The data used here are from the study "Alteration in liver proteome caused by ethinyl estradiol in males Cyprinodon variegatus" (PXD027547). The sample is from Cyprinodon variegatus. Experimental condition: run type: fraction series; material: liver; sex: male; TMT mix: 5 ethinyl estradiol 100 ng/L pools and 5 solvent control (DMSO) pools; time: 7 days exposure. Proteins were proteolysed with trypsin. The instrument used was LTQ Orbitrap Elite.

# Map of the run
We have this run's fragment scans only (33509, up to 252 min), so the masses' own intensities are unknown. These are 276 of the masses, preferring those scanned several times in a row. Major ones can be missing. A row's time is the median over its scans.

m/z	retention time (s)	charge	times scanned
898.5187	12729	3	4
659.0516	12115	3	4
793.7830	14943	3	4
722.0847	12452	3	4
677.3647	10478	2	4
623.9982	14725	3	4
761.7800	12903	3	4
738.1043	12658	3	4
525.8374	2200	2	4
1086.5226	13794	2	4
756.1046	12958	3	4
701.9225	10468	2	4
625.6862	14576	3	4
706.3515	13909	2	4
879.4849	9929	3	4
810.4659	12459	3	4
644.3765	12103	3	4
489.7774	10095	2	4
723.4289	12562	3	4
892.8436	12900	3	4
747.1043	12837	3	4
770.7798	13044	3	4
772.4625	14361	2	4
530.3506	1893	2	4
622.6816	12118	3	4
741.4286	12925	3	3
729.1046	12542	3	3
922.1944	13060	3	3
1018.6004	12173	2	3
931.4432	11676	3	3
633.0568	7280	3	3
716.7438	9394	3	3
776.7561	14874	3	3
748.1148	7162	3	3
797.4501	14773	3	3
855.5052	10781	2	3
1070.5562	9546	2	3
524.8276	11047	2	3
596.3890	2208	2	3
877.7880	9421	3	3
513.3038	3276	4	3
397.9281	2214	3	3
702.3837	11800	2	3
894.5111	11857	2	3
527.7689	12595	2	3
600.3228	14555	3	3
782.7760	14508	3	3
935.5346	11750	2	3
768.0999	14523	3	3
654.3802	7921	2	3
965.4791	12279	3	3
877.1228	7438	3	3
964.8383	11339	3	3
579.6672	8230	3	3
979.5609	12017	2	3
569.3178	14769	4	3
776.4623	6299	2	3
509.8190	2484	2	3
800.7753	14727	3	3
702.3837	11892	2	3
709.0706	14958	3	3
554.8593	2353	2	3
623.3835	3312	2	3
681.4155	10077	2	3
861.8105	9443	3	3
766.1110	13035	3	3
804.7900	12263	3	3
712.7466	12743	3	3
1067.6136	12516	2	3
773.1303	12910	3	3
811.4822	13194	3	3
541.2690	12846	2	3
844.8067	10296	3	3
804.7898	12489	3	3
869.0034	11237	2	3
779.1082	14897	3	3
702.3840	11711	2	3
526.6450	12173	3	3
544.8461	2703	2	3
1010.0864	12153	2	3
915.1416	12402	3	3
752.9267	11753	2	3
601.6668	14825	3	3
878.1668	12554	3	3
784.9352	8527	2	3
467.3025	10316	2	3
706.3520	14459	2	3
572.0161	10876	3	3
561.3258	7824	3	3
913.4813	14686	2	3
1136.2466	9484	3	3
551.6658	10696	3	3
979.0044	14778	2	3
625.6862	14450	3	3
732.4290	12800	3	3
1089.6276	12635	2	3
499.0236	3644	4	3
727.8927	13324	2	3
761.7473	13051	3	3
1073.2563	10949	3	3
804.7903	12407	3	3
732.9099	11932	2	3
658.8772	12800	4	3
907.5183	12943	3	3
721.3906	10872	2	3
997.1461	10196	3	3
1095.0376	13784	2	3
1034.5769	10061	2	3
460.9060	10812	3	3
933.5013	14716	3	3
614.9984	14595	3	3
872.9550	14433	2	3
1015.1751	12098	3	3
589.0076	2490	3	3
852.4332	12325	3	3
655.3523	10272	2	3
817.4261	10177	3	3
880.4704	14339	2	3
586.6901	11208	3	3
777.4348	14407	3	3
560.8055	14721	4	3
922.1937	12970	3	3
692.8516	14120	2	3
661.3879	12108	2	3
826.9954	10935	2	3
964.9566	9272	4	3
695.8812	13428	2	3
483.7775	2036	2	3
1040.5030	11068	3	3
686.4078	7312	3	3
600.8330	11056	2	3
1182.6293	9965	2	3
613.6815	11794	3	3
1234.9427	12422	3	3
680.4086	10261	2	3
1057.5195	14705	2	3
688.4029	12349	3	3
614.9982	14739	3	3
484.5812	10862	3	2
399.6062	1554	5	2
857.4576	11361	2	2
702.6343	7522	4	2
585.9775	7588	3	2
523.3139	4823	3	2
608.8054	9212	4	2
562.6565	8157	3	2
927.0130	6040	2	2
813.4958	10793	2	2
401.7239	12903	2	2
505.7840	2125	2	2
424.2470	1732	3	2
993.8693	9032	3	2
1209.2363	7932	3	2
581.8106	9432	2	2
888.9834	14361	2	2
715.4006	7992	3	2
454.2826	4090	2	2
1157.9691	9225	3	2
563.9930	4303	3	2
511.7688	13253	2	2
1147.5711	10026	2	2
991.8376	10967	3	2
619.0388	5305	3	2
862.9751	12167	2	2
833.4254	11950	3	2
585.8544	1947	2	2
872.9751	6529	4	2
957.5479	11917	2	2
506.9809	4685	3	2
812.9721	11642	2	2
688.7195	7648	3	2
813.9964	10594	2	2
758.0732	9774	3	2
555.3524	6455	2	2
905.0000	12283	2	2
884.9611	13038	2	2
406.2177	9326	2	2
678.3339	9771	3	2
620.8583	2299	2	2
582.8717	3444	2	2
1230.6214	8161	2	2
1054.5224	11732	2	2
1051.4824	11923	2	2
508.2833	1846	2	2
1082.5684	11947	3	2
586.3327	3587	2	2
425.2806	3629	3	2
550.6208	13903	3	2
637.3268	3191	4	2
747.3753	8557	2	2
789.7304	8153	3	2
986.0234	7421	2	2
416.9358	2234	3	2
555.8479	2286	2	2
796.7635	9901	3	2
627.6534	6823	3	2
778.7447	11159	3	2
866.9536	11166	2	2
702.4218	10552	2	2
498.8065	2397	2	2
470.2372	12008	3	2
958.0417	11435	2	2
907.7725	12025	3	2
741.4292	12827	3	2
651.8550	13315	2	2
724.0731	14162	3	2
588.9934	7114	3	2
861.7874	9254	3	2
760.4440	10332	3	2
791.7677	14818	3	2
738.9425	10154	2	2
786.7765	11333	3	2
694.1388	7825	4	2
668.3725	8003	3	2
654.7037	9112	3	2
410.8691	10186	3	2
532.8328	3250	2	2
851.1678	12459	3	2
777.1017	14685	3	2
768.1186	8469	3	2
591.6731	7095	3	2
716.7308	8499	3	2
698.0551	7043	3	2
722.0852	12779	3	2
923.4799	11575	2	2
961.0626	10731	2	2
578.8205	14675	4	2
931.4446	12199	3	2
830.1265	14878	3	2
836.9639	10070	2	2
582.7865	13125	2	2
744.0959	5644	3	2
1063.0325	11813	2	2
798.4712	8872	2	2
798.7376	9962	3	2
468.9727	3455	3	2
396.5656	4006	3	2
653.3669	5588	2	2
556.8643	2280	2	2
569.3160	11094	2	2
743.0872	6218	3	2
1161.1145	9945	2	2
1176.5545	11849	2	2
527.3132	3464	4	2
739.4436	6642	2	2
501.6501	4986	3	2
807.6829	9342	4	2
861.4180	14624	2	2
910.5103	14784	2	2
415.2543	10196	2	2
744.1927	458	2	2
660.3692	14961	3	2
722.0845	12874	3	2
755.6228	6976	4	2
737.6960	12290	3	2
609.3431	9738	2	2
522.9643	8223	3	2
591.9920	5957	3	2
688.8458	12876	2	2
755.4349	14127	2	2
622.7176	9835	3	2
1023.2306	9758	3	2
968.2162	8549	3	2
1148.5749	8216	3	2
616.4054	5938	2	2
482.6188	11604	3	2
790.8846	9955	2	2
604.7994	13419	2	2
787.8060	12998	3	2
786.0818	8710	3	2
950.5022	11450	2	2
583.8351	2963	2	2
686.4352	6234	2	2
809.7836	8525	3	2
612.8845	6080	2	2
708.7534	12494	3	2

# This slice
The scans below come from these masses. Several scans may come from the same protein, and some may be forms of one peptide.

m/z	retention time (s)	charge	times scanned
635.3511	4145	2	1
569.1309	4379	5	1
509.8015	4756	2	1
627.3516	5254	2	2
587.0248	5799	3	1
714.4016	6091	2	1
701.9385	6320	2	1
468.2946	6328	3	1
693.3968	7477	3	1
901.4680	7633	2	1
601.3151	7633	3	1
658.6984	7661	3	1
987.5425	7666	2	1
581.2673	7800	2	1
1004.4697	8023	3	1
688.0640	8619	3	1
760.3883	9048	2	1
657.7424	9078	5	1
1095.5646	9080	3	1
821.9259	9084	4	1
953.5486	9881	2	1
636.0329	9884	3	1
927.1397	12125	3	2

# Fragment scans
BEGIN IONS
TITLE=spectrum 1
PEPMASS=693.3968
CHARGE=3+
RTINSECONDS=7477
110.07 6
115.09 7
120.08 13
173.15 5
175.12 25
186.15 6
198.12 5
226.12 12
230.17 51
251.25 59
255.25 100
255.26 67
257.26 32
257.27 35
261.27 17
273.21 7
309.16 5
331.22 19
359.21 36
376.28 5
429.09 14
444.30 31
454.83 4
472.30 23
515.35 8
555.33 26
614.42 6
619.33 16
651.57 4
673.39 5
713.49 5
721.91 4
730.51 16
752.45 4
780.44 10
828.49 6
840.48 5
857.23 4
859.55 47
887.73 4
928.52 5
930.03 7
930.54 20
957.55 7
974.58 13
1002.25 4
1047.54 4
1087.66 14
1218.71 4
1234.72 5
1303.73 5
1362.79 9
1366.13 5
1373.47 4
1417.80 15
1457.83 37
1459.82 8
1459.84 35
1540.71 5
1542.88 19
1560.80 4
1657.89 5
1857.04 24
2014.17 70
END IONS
Annotated peaks: 175.12 y1 | 730.51 y4 | 859.55 y5 | 974.58 y6 | 1087.66 y7 | 1234.72 y8 | 1362.79 y9 | 1459.84 y10 | 359.21 b1 | 472.30 b2 | 619.33 b3 | 515.35 y2-NH3 | 614.42 y3-NH3 | 713.49 y4-NH3 | 957.55 y6-NH3 | 673.39 y9-NH3++ | 721.91 y10-NH3++ | 1542.88 y11-CH4SO | 555.33 b3-CH4SO | 780.44 b5-CH4SO | 331.22 a1 | 444.30 a2 | 120.08 F immonium | 230.17 intact tag
Hits:
#1 (+229.16)-EIM(+15.99)PQFLDEVVK(+229.16)R 0.99

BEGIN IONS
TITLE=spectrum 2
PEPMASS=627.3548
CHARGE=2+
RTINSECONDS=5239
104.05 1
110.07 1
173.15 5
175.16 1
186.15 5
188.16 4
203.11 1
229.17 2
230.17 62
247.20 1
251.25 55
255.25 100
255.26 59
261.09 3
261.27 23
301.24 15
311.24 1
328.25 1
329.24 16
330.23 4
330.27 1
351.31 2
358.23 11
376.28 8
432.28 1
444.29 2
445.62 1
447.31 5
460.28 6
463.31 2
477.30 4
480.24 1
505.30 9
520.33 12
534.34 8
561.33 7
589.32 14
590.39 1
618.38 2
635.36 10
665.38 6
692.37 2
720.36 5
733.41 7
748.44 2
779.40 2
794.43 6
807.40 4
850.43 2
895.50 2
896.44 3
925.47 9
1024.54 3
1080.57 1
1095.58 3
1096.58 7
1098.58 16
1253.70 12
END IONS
Annotated peaks: 376.28 y1 | 447.31 y2 | 534.34 y3 | 665.38 y4 | 794.43 y5 | 925.47 y6 | 329.24 b1 | 460.28 b2 | 589.32 b3 | 720.36 b4 | 807.40 b5 | 301.24 a1 | 432.28 a2 | 561.33 a3 | 692.37 a4 | 779.40 a5 | 1253.70 prec | 104.05 M immonium | 230.17 intact tag
Hits:
#1 (+229.16)-VMEMSAK(+229.16) 0.99

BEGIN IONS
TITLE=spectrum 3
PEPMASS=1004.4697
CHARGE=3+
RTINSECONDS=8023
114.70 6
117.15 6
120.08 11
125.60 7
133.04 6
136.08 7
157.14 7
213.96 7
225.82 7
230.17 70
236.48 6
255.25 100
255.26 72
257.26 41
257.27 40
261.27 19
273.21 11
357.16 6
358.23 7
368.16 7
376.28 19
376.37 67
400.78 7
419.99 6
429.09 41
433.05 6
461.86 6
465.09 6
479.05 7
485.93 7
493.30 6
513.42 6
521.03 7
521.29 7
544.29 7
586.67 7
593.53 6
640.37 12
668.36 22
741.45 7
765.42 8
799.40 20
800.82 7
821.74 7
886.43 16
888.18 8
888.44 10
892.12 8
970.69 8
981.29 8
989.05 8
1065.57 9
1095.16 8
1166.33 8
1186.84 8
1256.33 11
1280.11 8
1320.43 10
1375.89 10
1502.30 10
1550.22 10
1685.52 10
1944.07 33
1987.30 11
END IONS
Annotated peaks: 376.28 y1 | 358.23 b2 | 521.29 b3 | 668.36 b4 | 799.40 b5 | 886.43 b6 | 273.21 a1 | 493.30 a3 | 640.37 a4 | 120.08 F immonium | 133.04 C(cam) immonium | 136.08 Y immonium | 230.17 intact tag
Hits:
#1 (+229.16)-AGYFMSPC(+57.02)VLENC(+57.02)RDDMTC(+57.02)VK(+229.16) 0.90

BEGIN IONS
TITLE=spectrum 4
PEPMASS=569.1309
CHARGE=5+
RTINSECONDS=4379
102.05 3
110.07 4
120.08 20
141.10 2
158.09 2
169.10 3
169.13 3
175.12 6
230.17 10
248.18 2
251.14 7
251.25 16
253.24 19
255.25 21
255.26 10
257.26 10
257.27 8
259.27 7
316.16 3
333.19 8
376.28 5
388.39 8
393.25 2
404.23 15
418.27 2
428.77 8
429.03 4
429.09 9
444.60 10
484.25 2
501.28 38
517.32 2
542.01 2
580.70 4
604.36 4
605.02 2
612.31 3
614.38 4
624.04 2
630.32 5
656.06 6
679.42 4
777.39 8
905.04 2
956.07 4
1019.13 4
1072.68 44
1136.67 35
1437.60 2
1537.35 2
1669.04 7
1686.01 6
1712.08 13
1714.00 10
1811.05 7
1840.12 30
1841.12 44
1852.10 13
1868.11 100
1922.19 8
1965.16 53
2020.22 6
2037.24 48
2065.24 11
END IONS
Annotated peaks: 175.12 y1 | 333.19 y3 | 404.23 y4 | 501.28 y5 | 251.14 y5++ | 630.32 y6 | 777.39 y7 | 1669.04 b8 | 580.70 b9+++ | 656.06 b11+++ | 2065.24 b12 | 158.09 y1-NH3 | 316.16 y3-NH3 | 484.25 y5-NH3 | 612.31 y6-H2O | 1852.10 b10-NH3 | 2037.24 a12 | 102.05 E immonium | 120.08 F immonium | 230.17 intact tag
Hits:
#1 (+229.16)-VK(+229.16)PREEK(+229.16)NAEPVFEPATGR 0.99

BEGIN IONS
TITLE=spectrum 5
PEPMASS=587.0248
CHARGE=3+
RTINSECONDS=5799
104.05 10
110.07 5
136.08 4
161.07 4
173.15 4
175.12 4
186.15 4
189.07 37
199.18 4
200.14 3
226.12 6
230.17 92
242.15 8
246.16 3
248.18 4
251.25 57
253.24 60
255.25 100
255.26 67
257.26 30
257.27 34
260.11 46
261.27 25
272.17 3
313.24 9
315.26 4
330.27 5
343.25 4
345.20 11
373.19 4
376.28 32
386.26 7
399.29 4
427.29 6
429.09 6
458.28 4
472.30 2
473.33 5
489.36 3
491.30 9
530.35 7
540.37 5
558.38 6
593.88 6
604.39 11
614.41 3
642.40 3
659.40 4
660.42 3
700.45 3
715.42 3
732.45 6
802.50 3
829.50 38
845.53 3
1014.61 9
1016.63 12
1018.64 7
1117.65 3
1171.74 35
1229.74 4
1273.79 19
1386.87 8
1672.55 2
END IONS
Annotated peaks: 376.28 y1 | 491.30 y2 | 246.16 y2++ | 604.39 y3 | 732.45 y4 | 829.50 y5 | 593.88 y6++ | 1273.79 y7 | 1386.87 y8 | 189.07 b2 | 260.11 b3 | 373.19 b4 | 715.42 y4-NH3 | 161.07 a2 | 345.20 a4 | 242.15 int. GAL | 540.37 int. ISK(+229.16)-H2O | 558.38 int. ISK(+229.16) | 104.05 M immonium | 230.17 intact tag
Hits:
#1 MGALISK(+229.16)PQLDK(+229.16) 0.99

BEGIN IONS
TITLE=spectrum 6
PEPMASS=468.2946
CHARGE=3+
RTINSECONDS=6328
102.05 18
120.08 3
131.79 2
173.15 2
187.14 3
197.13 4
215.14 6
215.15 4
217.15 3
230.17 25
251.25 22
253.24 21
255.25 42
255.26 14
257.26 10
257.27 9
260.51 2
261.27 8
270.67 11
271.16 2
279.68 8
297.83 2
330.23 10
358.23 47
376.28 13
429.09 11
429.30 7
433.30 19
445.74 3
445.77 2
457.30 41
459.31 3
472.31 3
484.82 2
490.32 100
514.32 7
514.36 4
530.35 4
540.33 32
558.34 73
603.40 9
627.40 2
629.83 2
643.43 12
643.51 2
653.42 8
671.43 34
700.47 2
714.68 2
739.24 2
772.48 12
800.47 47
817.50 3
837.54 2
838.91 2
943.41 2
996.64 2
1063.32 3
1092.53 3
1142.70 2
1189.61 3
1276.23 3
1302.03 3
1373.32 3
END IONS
Annotated peaks: 376.28 y1 | 433.30 y2 | 217.15 y2++ | 490.32 y3 | 603.40 y4 | 358.23 b1 | 457.30 b2 | 558.34 b3 | 671.43 b4 | 800.47 b5 | 472.31 y3-H2O | 514.32 y8-H2O++ | 540.33 b3-H2O | 653.42 b4-H2O | 330.23 a1 | 429.30 a2 | 530.35 a3 | 643.43 a4 | 772.48 a5 | 187.14 int. TL-CO | 197.13 int. TL-H2O | 215.14 int. TL | 102.05 E immonium | 230.17 intact tag
Hits:
#1 (+229.16)-QVTLELGGK(+229.16) 0.99

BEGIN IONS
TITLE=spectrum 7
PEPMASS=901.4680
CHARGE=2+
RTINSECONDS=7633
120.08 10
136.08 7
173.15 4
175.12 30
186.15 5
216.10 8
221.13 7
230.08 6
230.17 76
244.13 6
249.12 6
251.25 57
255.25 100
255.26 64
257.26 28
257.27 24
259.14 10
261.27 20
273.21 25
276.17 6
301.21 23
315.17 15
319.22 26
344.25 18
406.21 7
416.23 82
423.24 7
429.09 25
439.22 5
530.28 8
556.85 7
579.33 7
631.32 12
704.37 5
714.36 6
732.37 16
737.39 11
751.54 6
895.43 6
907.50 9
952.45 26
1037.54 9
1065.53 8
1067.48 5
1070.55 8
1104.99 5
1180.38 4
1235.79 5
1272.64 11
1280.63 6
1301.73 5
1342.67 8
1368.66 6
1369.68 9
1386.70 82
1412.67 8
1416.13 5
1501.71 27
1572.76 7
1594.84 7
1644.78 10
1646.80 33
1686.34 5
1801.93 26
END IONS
Annotated peaks: 175.12 y1 | 276.17 y2 | 423.24 y3 | 579.33 y5 | 737.39 y7 | 907.50 y9 | 1070.55 y10 | 1272.64 y12 | 1386.70 y13 | 1501.71 y14 | 301.21 b1 | 416.23 b2 | 530.28 b3 | 631.32 b4 | 732.37 b5 | 895.43 b6 | 952.45 b7 | 1065.53 b8 | 1280.63 b11 | 259.14 y2-NH3 | 406.21 y3-NH3 | 1369.68 y13-NH3 | 714.36 b5-H2O | 273.21 a1 | 704.37 a5 | 1037.54 a8 | 1801.93 prec | 216.10 int. NT | 221.13 int. FT-CO | 230.08 int. N(+0.98)N | 244.13 int. SGV | 249.12 int. FT | 315.17 int. ASGV | 120.08 F immonium | 136.08 Y immonium | 230.17 intact tag
Hits:
#1 (+229.16)-AN(+0.98)NTTYGLASGVFTR 0.99

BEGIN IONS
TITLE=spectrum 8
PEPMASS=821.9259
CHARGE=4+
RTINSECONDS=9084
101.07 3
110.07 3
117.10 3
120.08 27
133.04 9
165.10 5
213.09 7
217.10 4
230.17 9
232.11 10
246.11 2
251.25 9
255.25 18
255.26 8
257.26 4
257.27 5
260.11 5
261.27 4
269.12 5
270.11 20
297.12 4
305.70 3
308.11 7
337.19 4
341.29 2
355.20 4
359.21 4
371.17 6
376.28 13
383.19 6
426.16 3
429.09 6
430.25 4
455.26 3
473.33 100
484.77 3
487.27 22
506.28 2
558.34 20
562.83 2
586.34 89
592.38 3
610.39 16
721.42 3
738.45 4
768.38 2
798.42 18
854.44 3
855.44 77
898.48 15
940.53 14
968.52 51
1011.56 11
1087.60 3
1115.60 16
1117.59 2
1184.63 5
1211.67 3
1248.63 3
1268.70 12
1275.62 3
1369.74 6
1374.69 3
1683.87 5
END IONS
Annotated peaks: 376.28 y1 | 473.33 y2 | 610.39 y3 | 305.70 y3++ | 738.45 y4 | 898.48 y5 | 1011.56 y6 | 506.28 y6++ | 562.83 y7++ | 1211.67 y8 | 1268.70 y9 | 1369.74 y10 | 1683.87 y14 | 359.21 b1 | 430.25 b2 | 487.27 b3 | 586.34 b4 | 798.42 b6 | 855.44 b7 | 968.52 b8 | 1115.60 b9 | 1275.62 b10 | 1374.69 b11 | 592.38 y3-H2O | 721.42 y4-NH3 | 558.34 a4 | 940.53 a8 | 1087.60 a9 | 213.09 int. PD | 232.11 int. C(+57.02)V-CO | 246.11 int. TGS | 260.11 int. C(+57.02)V | 270.11 int. PDG | 308.11 int. FC(+57.02) | 383.19 int. PDGL | 426.16 int. C(+57.02)QH | 101.07 Q immonium | 110.07 H immonium | 120.08 F immonium | 133.04 C(cam) immonium | 230.17 intact tag
Hits:
#1 (+229.16)-EAGVPDGLFC(+57.02)VVQGGAETGSLLC(+57.02)QHPK(+229.16) 0.99

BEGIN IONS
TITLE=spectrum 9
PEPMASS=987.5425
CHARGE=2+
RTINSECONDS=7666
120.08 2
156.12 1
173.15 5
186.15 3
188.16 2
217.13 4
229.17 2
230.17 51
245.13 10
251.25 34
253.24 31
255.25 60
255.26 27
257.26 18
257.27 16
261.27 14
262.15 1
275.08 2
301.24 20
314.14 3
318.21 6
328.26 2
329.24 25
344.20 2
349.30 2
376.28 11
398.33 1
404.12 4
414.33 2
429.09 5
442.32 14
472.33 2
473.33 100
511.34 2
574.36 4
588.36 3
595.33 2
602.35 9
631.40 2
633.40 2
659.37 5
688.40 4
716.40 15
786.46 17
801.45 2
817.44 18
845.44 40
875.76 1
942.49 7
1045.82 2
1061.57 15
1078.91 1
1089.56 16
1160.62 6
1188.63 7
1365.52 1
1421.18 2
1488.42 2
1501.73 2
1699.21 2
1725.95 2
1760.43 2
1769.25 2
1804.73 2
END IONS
Annotated peaks: 376.28 y1 | 473.33 y2 | 588.36 y3 | 786.46 y5 | 329.24 b1 | 442.32 b2 | 602.35 b3 | 659.37 b4 | 716.40 b5 | 845.44 b6 | 942.49 b7 | 1089.56 b8 | 1188.63 b9 | 301.24 a1 | 414.33 a2 | 574.36 a3 | 688.40 a5 | 817.44 a6 | 1061.57 a8 | 217.13 int. PF-CO | 245.13 int. PF | 275.08 int. C(+57.02)GG | 314.14 int. PTD | 344.20 int. PFV | 404.12 int. C(+57.02)GGE | 120.08 F immonium | 230.17 intact tag
Hits:
#1 (+229.16)-VLC(+57.02)GGEPFVPTDPK(+229.16) 0.99

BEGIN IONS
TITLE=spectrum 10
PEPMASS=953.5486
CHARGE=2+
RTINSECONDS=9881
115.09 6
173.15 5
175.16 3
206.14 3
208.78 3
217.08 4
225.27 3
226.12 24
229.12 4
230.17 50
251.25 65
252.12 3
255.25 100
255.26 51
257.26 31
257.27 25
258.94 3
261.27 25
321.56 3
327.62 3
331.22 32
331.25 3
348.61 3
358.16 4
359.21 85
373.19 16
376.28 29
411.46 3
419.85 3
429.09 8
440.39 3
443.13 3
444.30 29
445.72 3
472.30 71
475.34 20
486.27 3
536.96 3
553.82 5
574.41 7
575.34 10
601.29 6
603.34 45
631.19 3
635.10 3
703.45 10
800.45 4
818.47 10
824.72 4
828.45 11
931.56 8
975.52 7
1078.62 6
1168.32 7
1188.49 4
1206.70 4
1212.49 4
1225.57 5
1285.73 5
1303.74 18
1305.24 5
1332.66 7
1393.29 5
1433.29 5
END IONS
Annotated peaks: 376.28 y1 | 475.34 y2 | 574.41 y3 | 703.45 y4 | 818.47 y5 | 931.56 y6 | 1078.62 y7 | 1206.70 y8 | 1303.74 y9 | 359.21 b1 | 472.30 b2 | 603.34 b3 | 828.45 b5 | 975.52 b6 | 1332.66 b9 | 1285.73 y9-H2O | 331.22 a1 | 444.30 a2 | 575.34 a3 | 800.45 a5 | 226.12 int. PQ | 229.12 int. LD | 358.16 int. LDE | 373.19 int. PQF | 486.27 int. PQFL | 601.29 int. PQFLD | 230.17 intact tag
Hits:
#1 (+229.16)-EIMPQFLDEVVK(+229.16) 0.90

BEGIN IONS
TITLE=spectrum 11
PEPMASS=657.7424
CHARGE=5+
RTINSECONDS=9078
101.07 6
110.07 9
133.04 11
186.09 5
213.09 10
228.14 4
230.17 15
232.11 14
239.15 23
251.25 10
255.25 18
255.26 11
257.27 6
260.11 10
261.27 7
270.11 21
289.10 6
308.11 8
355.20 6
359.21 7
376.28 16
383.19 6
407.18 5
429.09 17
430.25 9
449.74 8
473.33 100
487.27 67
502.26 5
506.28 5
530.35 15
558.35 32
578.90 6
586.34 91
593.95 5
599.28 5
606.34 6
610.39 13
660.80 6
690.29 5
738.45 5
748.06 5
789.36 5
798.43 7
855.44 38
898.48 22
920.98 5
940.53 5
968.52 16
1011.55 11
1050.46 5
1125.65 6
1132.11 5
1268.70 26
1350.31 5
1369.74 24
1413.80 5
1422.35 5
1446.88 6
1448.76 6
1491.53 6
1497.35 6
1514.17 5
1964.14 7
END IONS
The same neutral mass as scan 8, in a different charge state and at about the same time. The peaks in common include scan 8's y2, y3, y4, y5, y6, y6++, y9 and y10.
Annotated peaks: 376.28 y1 | 473.33 y2 | 610.39 y3 | 738.45 y4 | 898.48 y5 | 449.74 y5++ | 1011.55 y6 | 506.28 y6++ | 606.34 y8++ | 1268.70 y9 | 1369.74 y10 | 359.21 b1 | 430.25 b2 | 487.27 b3 | 586.34 b4 | 798.43 b6 | 855.44 b7 | 968.52 b8 | 558.35 a4 | 940.53 a8 | 186.09 int. QG | 213.09 int. PD | 228.14 int. VQ | 232.11 int. C(+57.02)V-CO | 260.11 int. C(+57.02)V | 270.11 int. PDG | 289.10 int. C(+57.02)Q | 308.11 int. FC(+57.02) | 383.19 int. PDGL | 407.18 int. FC(+57.02)V | 690.29 int. PDGLFC(+57.02) | 101.07 Q immonium | 110.07 H immonium | 133.04 C(cam) immonium | 230.17 intact tag
Hits:
#1 (+229.16)-EAGVPDGLFC(+57.02)VVQGGAETGSLLC(+57.02)QHPK(+229.16) 0.99

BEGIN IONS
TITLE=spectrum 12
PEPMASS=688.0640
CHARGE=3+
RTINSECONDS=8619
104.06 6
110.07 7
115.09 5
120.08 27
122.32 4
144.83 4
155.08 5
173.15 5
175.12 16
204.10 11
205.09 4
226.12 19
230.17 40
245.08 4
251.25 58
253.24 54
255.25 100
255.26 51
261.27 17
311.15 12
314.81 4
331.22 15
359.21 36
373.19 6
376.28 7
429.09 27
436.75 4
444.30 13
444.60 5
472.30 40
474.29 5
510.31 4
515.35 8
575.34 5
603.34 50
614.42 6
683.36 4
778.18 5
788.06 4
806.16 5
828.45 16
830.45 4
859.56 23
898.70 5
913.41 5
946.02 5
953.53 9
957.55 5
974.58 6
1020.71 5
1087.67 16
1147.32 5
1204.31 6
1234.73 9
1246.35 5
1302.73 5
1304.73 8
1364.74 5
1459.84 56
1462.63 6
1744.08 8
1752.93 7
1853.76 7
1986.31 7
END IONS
Relative to scan 1, the neutral mass is about 16.00 Da lighter. The peaks in common include that scan's b1, b2, y1, y5, y6, y7, y8 and y10. Moved by the same mass: that scan's b3 to 603.34.
Annotated peaks: 175.12 y1 | 859.56 y5 | 974.58 y6 | 1087.67 y7 | 1234.73 y8 | 1459.84 y10 | 359.21 b1 | 472.30 b2 | 603.34 b3 | 828.45 b5 | 515.35 y2-NH3 | 614.42 y3-NH3 | 957.55 y6-NH3 | 331.22 a1 | 444.30 a2 | 575.34 a3 | 373.19 int. PQF | 120.08 F immonium | 230.17 intact tag
Hits:
#1 (+229.16)-EIMPQFLDEVVK(+229.16)R 0.99

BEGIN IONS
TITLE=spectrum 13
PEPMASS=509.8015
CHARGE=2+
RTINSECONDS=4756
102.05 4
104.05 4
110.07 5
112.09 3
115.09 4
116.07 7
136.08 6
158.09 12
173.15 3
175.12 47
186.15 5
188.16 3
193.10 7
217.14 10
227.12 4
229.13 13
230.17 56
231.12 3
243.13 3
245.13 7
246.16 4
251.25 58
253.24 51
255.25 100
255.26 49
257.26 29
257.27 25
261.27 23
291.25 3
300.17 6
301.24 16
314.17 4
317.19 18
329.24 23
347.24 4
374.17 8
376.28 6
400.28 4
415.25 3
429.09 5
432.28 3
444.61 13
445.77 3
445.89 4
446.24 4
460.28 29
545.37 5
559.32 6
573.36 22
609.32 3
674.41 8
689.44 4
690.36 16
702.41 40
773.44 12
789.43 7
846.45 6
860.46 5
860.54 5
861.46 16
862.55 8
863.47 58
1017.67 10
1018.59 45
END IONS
Annotated peaks: 175.12 y1 | 246.16 y2 | 317.19 y3 | 446.24 y4 | 559.32 y5 | 690.36 y6 | 329.24 b1 | 460.28 b2 | 573.36 b3 | 702.41 b4 | 773.44 b5 | 158.09 y1-NH3 | 229.13 y2-NH3 | 300.17 y3-NH3 | 301.24 a1 | 432.28 a2 | 545.37 a3 | 674.41 a4 | 1018.59 prec | 314.17 int. LEA | 374.17 int. MLE | 102.05 E immonium | 104.05 M immonium | 112.09 R-NH3 immonium | 230.17 intact tag
Hits:
#1 (+229.16)-VMLEAAR 0.99

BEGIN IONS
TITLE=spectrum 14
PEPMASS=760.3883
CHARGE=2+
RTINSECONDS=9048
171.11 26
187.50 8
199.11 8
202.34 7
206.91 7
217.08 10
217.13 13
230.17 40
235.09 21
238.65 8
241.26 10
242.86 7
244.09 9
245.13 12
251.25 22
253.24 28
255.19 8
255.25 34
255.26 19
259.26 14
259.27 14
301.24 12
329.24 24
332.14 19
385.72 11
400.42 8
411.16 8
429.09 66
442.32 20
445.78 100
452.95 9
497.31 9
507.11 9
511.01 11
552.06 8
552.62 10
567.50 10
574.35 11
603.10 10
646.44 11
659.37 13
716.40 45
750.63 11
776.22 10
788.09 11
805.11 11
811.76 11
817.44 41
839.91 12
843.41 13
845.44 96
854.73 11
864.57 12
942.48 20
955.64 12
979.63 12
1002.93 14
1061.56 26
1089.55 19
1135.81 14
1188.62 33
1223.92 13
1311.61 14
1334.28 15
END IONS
Against scan 9, the neutral mass is about 454.31 Da lighter. Recurring here: that scan's b1, b2, b4, b5, b6, b7 and b9. Shifted by that mass: scan 9's y5 to 332.14 (y3 here).
Annotated peaks: 235.09 y2 | 332.14 y3 | 329.24 b1 | 442.32 b2 | 659.37 b4 | 716.40 b5 | 845.44 b6 | 942.48 b7 | 1188.62 b9 | 217.08 y2-H2O | 301.24 a1 | 574.35 a3 | 817.44 a6 | 244.09 int. GGE | 230.17 intact tag
Hits:
#1 (+229.16)-VLC(+57.02)GGEPFVPTD 0.99

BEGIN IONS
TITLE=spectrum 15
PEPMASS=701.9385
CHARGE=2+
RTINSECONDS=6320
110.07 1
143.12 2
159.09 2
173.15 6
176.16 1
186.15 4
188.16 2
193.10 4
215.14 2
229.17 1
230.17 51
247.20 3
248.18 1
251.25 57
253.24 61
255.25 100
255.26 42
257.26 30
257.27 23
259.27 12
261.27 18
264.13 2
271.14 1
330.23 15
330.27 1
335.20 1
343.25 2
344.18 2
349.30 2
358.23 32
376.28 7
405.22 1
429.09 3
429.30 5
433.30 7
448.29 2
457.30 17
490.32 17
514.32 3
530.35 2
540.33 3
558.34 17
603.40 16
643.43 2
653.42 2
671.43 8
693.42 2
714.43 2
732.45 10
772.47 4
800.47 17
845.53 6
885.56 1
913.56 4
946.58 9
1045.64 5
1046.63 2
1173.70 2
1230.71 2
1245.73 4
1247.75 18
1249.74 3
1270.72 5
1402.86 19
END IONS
The same neutral mass as scan 6, at another charge and at about the same time. Recurring here: that scan's b2, b3, b4, b5, y1, y2, y3 and y4.
Annotated peaks: 376.28 y1 | 433.30 y2 | 490.32 y3 | 603.40 y4 | 732.45 y5 | 845.53 y6 | 946.58 y7 | 1045.64 y8 | 358.23 b1 | 457.30 b2 | 558.34 b3 | 671.43 b4 | 800.47 b5 | 913.56 b6 | 714.43 y5-H2O | 514.32 y8-H2O++ | 540.33 b3-H2O | 653.42 b4-H2O | 330.23 a1 | 429.30 a2 | 530.35 a3 | 643.43 a4 | 772.47 a5 | 885.56 a6 | 693.42 prec-NH3++ | 1402.86 prec | 344.18 int. TLE | 230.17 intact tag
Hits:
#1 (+229.16)-QVTLELGGK(+229.16) 0.99

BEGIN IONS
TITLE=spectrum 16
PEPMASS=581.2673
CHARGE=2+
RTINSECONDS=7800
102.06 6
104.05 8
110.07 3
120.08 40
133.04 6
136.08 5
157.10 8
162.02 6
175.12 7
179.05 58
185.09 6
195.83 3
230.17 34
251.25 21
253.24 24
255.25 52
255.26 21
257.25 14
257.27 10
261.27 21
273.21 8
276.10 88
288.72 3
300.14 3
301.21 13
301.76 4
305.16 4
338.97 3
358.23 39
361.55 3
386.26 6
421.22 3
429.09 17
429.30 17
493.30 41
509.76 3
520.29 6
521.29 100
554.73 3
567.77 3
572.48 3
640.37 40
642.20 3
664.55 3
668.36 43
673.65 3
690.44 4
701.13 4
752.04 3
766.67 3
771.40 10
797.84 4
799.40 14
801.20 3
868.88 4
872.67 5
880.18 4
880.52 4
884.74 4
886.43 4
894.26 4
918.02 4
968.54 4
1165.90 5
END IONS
Against scan 3, the neutral mass is about 1849.87 Da lighter. Recurring here: scan 3's b2, b3, b4, b5 and b6.
Annotated peaks: 179.05 y1 | 276.10 y2 | 301.21 b1 | 358.23 b2 | 521.29 b3 | 668.36 b4 | 799.40 b5 | 886.43 b6 | 273.21 a1 | 493.30 a3 | 640.37 a4 | 771.40 a5 | 157.10 int. SP-CO | 185.09 int. SP | 104.05 M immonium | 120.08 F immonium | 133.04 C(cam) immonium | 136.08 Y immonium | 230.17 intact tag
Hits:
#1 (+229.16)-AGYFMSPC(+57.02) 0.99

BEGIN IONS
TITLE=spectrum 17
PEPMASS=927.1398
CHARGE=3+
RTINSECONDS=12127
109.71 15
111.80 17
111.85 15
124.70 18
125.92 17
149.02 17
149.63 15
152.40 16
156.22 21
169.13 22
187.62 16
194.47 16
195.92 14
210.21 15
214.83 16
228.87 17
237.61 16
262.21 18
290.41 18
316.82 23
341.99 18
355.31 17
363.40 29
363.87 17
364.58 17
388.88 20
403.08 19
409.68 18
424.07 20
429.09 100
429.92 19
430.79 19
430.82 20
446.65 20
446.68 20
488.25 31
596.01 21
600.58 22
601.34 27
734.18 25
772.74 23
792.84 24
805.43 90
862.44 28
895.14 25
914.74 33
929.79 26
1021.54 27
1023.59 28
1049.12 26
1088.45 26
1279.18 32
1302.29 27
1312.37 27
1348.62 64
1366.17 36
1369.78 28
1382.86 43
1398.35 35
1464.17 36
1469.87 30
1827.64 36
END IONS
Annotated peaks: 1348.62 y11 | 488.25 b2 | 601.34 b3 | 805.43 b5
Hits:
#1 (+229.16)-EEIFGPVMSVLPFDTEDEVIQR 0.60
#2 another sequence or form 0.40

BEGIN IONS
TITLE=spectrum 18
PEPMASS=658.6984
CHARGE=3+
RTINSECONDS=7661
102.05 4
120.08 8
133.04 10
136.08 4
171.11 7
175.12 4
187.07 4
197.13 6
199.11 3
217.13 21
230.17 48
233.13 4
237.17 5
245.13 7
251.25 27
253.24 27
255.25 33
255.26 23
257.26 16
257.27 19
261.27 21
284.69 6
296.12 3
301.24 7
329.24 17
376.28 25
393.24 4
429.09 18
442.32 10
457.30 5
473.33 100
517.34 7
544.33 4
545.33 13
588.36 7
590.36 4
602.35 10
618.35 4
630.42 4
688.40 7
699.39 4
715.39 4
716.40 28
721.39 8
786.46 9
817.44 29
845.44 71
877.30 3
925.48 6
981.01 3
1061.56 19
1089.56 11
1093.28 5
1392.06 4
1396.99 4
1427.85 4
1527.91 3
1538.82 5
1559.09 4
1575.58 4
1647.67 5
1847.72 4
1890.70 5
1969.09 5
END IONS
The same neutral mass as scan 9, in a different charge state and at about the same time. Shared peaks include scan 9's b3, b5, b6, b8, y1, y2, y3 and y5.
Annotated peaks: 376.28 y1 | 473.33 y2 | 237.17 y2++ | 588.36 y3 | 786.46 y5 | 329.24 b1 | 442.32 b2 | 602.35 b3 | 716.40 b5 | 845.44 b6 | 1089.56 b8 | 301.24 a1 | 688.40 a5 | 817.44 a6 | 1061.56 a8 | 102.05 E immonium | 120.08 F immonium | 133.04 C(cam) immonium | 230.17 intact tag
Hits:
#1 (+229.16)-VLC(+57.02)GGEPFVPTDPK(+229.16) 0.99

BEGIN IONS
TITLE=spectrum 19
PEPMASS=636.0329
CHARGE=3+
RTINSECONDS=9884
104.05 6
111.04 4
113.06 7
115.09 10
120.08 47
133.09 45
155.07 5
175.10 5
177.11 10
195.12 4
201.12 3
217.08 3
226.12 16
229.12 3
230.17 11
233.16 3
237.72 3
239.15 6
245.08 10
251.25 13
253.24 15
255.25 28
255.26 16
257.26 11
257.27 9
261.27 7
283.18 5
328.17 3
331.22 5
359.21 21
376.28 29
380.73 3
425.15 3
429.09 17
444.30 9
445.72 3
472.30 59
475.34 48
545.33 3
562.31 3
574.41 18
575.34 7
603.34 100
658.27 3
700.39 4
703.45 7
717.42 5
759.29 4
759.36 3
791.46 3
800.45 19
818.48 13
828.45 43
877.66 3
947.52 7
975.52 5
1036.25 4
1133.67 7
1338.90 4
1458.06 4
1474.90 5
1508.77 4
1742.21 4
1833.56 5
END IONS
Same neutral mass as scan 10, in a different charge state and at about the same time. The peaks in common include scan 10's b3, b5, b6, y1, y2, y3, y4 and y5.
Annotated peaks: 376.28 y1 | 475.34 y2 | 574.41 y3 | 703.45 y4 | 818.48 y5 | 359.21 b1 | 472.30 b2 | 603.34 b3 | 700.39 b4 | 828.45 b5 | 975.52 b6 | 331.22 a1 | 444.30 a2 | 575.34 a3 | 800.45 a5 | 947.52 a6 | 201.12 int. LD-CO | 217.08 int. DE-CO | 226.12 int. PQ | 229.12 int. LD | 245.08 int. DE | 104.05 M immonium | 120.08 F immonium | 230.17 intact tag
Hits:
#1 (+229.16)-EIMPQFLDEVVK(+229.16) 0.99

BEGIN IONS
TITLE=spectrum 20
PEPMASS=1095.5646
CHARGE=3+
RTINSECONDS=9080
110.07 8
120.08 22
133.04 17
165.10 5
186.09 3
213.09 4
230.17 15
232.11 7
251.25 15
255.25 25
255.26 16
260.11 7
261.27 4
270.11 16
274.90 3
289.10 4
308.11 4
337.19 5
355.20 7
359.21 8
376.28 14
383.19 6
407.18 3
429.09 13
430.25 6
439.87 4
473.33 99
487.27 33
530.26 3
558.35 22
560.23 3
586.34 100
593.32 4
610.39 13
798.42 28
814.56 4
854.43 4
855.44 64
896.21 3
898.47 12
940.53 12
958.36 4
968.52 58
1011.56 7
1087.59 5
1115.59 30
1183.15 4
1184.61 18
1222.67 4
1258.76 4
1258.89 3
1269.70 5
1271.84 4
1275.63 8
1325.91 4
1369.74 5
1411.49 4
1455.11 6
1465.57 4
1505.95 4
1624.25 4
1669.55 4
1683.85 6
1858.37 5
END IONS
The same neutral mass as scan 8, at another charge and at about the same time. The peaks in common include scan 8's b9, b10, y1, y2, y3, y5, y6 and y10.
Annotated peaks: 376.28 y1 | 473.33 y2 | 610.39 y3 | 898.47 y5 | 1011.56 y6 | 1369.74 y10 | 359.21 b1 | 430.25 b2 | 487.27 b3 | 586.34 b4 | 798.42 b6 | 855.44 b7 | 968.52 b8 | 1115.59 b9 | 1275.63 b10 | 558.35 a4 | 940.53 a8 | 186.09 int. QG | 213.09 int. PD | 232.11 int. C(+57.02)V-CO | 260.11 int. C(+57.02)V | 270.11 int. PDG | 289.10 int. C(+57.02)Q | 308.11 int. FC(+57.02) | 383.19 int. PDGL | 407.18 int. FC(+57.02)V | 530.26 int. PDGLF | 110.07 H immonium | 120.08 F immonium | 133.04 C(cam) immonium | 230.17 intact tag
Hits:
#1 (+229.16)-EAGVPDGLFC(+57.02)VVQGGAETGSLLC(+57.02)QHPK(+229.16) 0.99

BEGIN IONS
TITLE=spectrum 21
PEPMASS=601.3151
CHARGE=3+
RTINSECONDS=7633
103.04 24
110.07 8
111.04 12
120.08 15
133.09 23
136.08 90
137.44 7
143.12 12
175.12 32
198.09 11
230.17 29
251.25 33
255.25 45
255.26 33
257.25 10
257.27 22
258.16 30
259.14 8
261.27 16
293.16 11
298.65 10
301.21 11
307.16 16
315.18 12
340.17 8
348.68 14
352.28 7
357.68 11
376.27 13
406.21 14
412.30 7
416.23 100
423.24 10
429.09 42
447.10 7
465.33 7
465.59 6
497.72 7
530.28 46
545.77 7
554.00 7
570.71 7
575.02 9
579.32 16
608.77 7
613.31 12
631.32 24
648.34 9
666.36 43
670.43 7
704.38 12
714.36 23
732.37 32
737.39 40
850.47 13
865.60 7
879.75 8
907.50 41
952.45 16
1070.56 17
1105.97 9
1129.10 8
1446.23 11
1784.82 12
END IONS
The same neutral mass as scan 7, at another charge and at about the same time. Recurring here: scan 7's b5, b7, y1, y3, y5, y7, y9 and y10.
Annotated peaks: 175.12 y1 | 423.24 y3 | 579.32 y5 | 666.36 y6 | 737.39 y7 | 850.47 y8 | 907.50 y9 | 1070.56 y10 | 301.21 b1 | 416.23 b2 | 530.28 b3 | 631.32 b4 | 732.37 b5 | 952.45 b7 | 258.16 y2-H2O | 259.14 y2-NH3 | 406.21 y3-NH3 | 648.34 y6-H2O | 613.31 b4-H2O | 714.36 b5-H2O | 704.38 a5 | 120.08 F immonium | 136.08 Y immonium | 230.17 intact tag
Hits:
#1 (+229.16)-AN(+0.98)NTTYGLASGVFTR 0.95

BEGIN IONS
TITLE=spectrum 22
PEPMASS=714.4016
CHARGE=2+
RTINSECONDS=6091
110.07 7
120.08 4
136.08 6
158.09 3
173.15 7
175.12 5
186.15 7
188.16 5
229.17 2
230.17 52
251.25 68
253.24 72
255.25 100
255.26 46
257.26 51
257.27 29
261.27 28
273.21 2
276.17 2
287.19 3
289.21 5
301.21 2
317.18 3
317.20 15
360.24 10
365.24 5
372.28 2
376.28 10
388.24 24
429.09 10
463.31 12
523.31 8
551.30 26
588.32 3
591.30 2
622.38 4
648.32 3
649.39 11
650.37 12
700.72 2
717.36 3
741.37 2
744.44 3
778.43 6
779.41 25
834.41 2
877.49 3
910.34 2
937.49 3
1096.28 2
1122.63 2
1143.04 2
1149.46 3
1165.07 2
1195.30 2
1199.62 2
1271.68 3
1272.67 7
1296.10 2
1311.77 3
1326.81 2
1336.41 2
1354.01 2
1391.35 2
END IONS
Annotated peaks: 376.28 y1 | 463.31 y2 | 649.39 y3 | 778.43 y4 | 877.49 y5 | 317.20 b1 | 388.24 b2 | 551.30 b3 | 650.37 b4 | 779.41 b5 | 289.21 a1 | 360.24 a2 | 523.31 a3 | 622.38 a4 | 136.08 Y immonium | 230.17 intact tag
Hits:
#1 (+229.16)-SAYVEWSK(+229.16) 0.99

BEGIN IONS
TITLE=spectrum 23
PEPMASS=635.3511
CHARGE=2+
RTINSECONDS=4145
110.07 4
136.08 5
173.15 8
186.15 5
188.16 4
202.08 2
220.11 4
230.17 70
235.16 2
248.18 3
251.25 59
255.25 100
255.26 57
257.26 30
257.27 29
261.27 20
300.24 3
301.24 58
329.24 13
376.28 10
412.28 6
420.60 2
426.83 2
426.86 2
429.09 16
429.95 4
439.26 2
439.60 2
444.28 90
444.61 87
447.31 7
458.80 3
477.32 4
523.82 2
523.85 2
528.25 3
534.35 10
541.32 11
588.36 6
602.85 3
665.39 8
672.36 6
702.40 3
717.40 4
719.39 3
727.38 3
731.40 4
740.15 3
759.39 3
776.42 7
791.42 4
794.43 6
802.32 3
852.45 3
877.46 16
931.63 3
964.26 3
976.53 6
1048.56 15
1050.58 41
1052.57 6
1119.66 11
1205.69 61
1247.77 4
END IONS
Relative to scan 2, the neutral mass is about 15.99 Da heavier. Shared peaks include that scan's b1, y1, y2, y3, y4 and y5.
Annotated peaks: 376.28 y1 | 447.31 y2 | 534.35 y3 | 665.39 y4 | 794.43 y5 | 329.24 b1 | 776.42 y5-H2O | 877.46 y6-CH4SO | 412.28 b2-CH4SO | 541.32 b3-CH4SO | 672.36 b4-CH4SO | 759.39 b5-CH4SO | 301.24 a1 | 230.17 intact tag
Hits:
#1 (+229.16)-VM(+15.99)EMSAK(+229.16) 0.90

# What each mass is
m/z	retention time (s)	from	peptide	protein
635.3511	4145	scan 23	(+229.16)-VM(+15.99)EMSAK(+229.16)	Aldehyde dehydrogenase 9 family, member A1a, tandem duplicate 2 (A0A3Q2CWT6)
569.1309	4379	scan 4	(+229.16)-VK(+229.16)PREEK(+229.16)NAEPVFEPATGR	Aldehyde dehydrogenase 9 family, member A1a, tandem duplicate 2 (A0A3Q2CWT6)
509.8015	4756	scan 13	(+229.16)-VMLEAAR	Aldehyde dehydrogenase 9 family, member A1a, tandem duplicate 2 (A0A3Q2CWT6)
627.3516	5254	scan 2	(+229.16)-VMEMSAK(+229.16)	Aldehyde dehydrogenase 9 family, member A1a, tandem duplicate 2 (A0A3Q2CWT6)
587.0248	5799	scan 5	MGALISK(+229.16)PQLDK(+229.16)	Aldehyde dehydrogenase 9 family, member A1a, tandem duplicate 2 (A0A3Q2CWT6)
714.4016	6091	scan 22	(+229.16)-SAYVEWSK(+229.16)	Aldehyde dehydrogenase 9 family, member A1a, tandem duplicate 2 (A0A3Q2CWT6)
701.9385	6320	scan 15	(+229.16)-QVTLELGGK(+229.16)	Aldehyde dehydrogenase 9 family, member A1a, tandem duplicate 2 (A0A3Q2CWT6)
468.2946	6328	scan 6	(+229.16)-QVTLELGGK(+229.16)	Aldehyde dehydrogenase 9 family, member A1a, tandem duplicate 2 (A0A3Q2CWT6)
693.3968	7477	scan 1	(+229.16)-EIM(+15.99)PQFLDEVVK(+229.16)R	Aldehyde dehydrogenase 9 family, member A1a, tandem duplicate 2 (A0A3Q2CWT6)
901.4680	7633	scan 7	(+229.16)-AN(+0.98)NTTYGLASGVFTR	Aldehyde dehydrogenase 9 family, member A1a, tandem duplicate 2 (A0A3Q2CWT6)
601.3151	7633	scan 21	(+229.16)-AN(+0.98)NTTYGLASGVFTR	Aldehyde dehydrogenase 9 family, member A1a, tandem duplicate 2 (A0A3Q2CWT6)
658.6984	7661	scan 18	(+229.16)-VLC(+57.02)GGEPFVPTDPK(+229.16)	Aldehyde dehydrogenase 9 family, member A1a, tandem duplicate 2 (A0A3Q2CWT6)
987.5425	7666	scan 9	(+229.16)-VLC(+57.02)GGEPFVPTDPK(+229.16)	Aldehyde dehydrogenase 9 family, member A1a, tandem duplicate 2 (A0A3Q2CWT6)
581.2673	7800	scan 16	(+229.16)-AGYFMSPC(+57.02)	Aldehyde dehydrogenase 9 family, member A1a, tandem duplicate 2 (A0A3Q2CWT6)
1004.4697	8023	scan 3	(+229.16)-AGYFMSPC(+57.02)VLENC(+57.02)RDDMTC(+57.02)VK(+229.16)	Aldehyde dehydrogenase 9 family, member A1a, tandem duplicate 2 (A0A3Q2CWT6)
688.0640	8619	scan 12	(+229.16)-EIMPQFLDEVVK(+229.16)R	Aldehyde dehydrogenase 9 family, member A1a, tandem duplicate 2 (A0A3Q2CWT6)
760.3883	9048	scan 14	(+229.16)-VLC(+57.02)GGEPFVPTD	Aldehyde dehydrogenase 9 family, member A1a, tandem duplicate 2 (A0A3Q2CWT6)
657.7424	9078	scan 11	(+229.16)-EAGVPDGLFC(+57.02)VVQGGAETGSLLC(+57.02)QHPK(+229.16)	Aldehyde dehydrogenase 9 family, member A1a, tandem duplicate 2 (A0A3Q2CWT6)
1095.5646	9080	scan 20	(+229.16)-EAGVPDGLFC(+57.02)VVQGGAETGSLLC(+57.02)QHPK(+229.16)	Aldehyde dehydrogenase 9 family, member A1a, tandem duplicate 2 (A0A3Q2CWT6)
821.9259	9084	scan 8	(+229.16)-EAGVPDGLFC(+57.02)VVQGGAETGSLLC(+57.02)QHPK(+229.16)	Aldehyde dehydrogenase 9 family, member A1a, tandem duplicate 2 (A0A3Q2CWT6)
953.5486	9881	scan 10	(+229.16)-EIMPQFLDEVVK(+229.16)	Aldehyde dehydrogenase 9 family, member A1a, tandem duplicate 2 (A0A3Q2CWT6)
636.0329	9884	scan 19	(+229.16)-EIMPQFLDEVVK(+229.16)	Aldehyde dehydrogenase 9 family, member A1a, tandem duplicate 2 (A0A3Q2CWT6)
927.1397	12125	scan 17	(+229.16)-EEIFGPVMSVLPFDTEDEVIQR (uncertain)	Aldehyde dehydrogenase 9 family, member A1a, tandem duplicate 2 (A0A3Q2CWT6), if the peptide is right

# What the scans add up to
- Scans 1, 2, 3, 4, 5, 6, 7, 8, 9, 10, 11, 12, 13, 14, 15, 16, 18, 19, 20, 21, 22 and 23: 14 peptides of Aldehyde dehydrogenase 9 family, member A1a, tandem duplicate 2 (A0A3Q2CWT6). These scans cover residues 31-49, 71-78, 87-93, 209-235, 251-257, 261-269, 310-322, 338-349, 364-377, 380-400 and 423-437 of its 505 residues. Scan 17 may belong here too.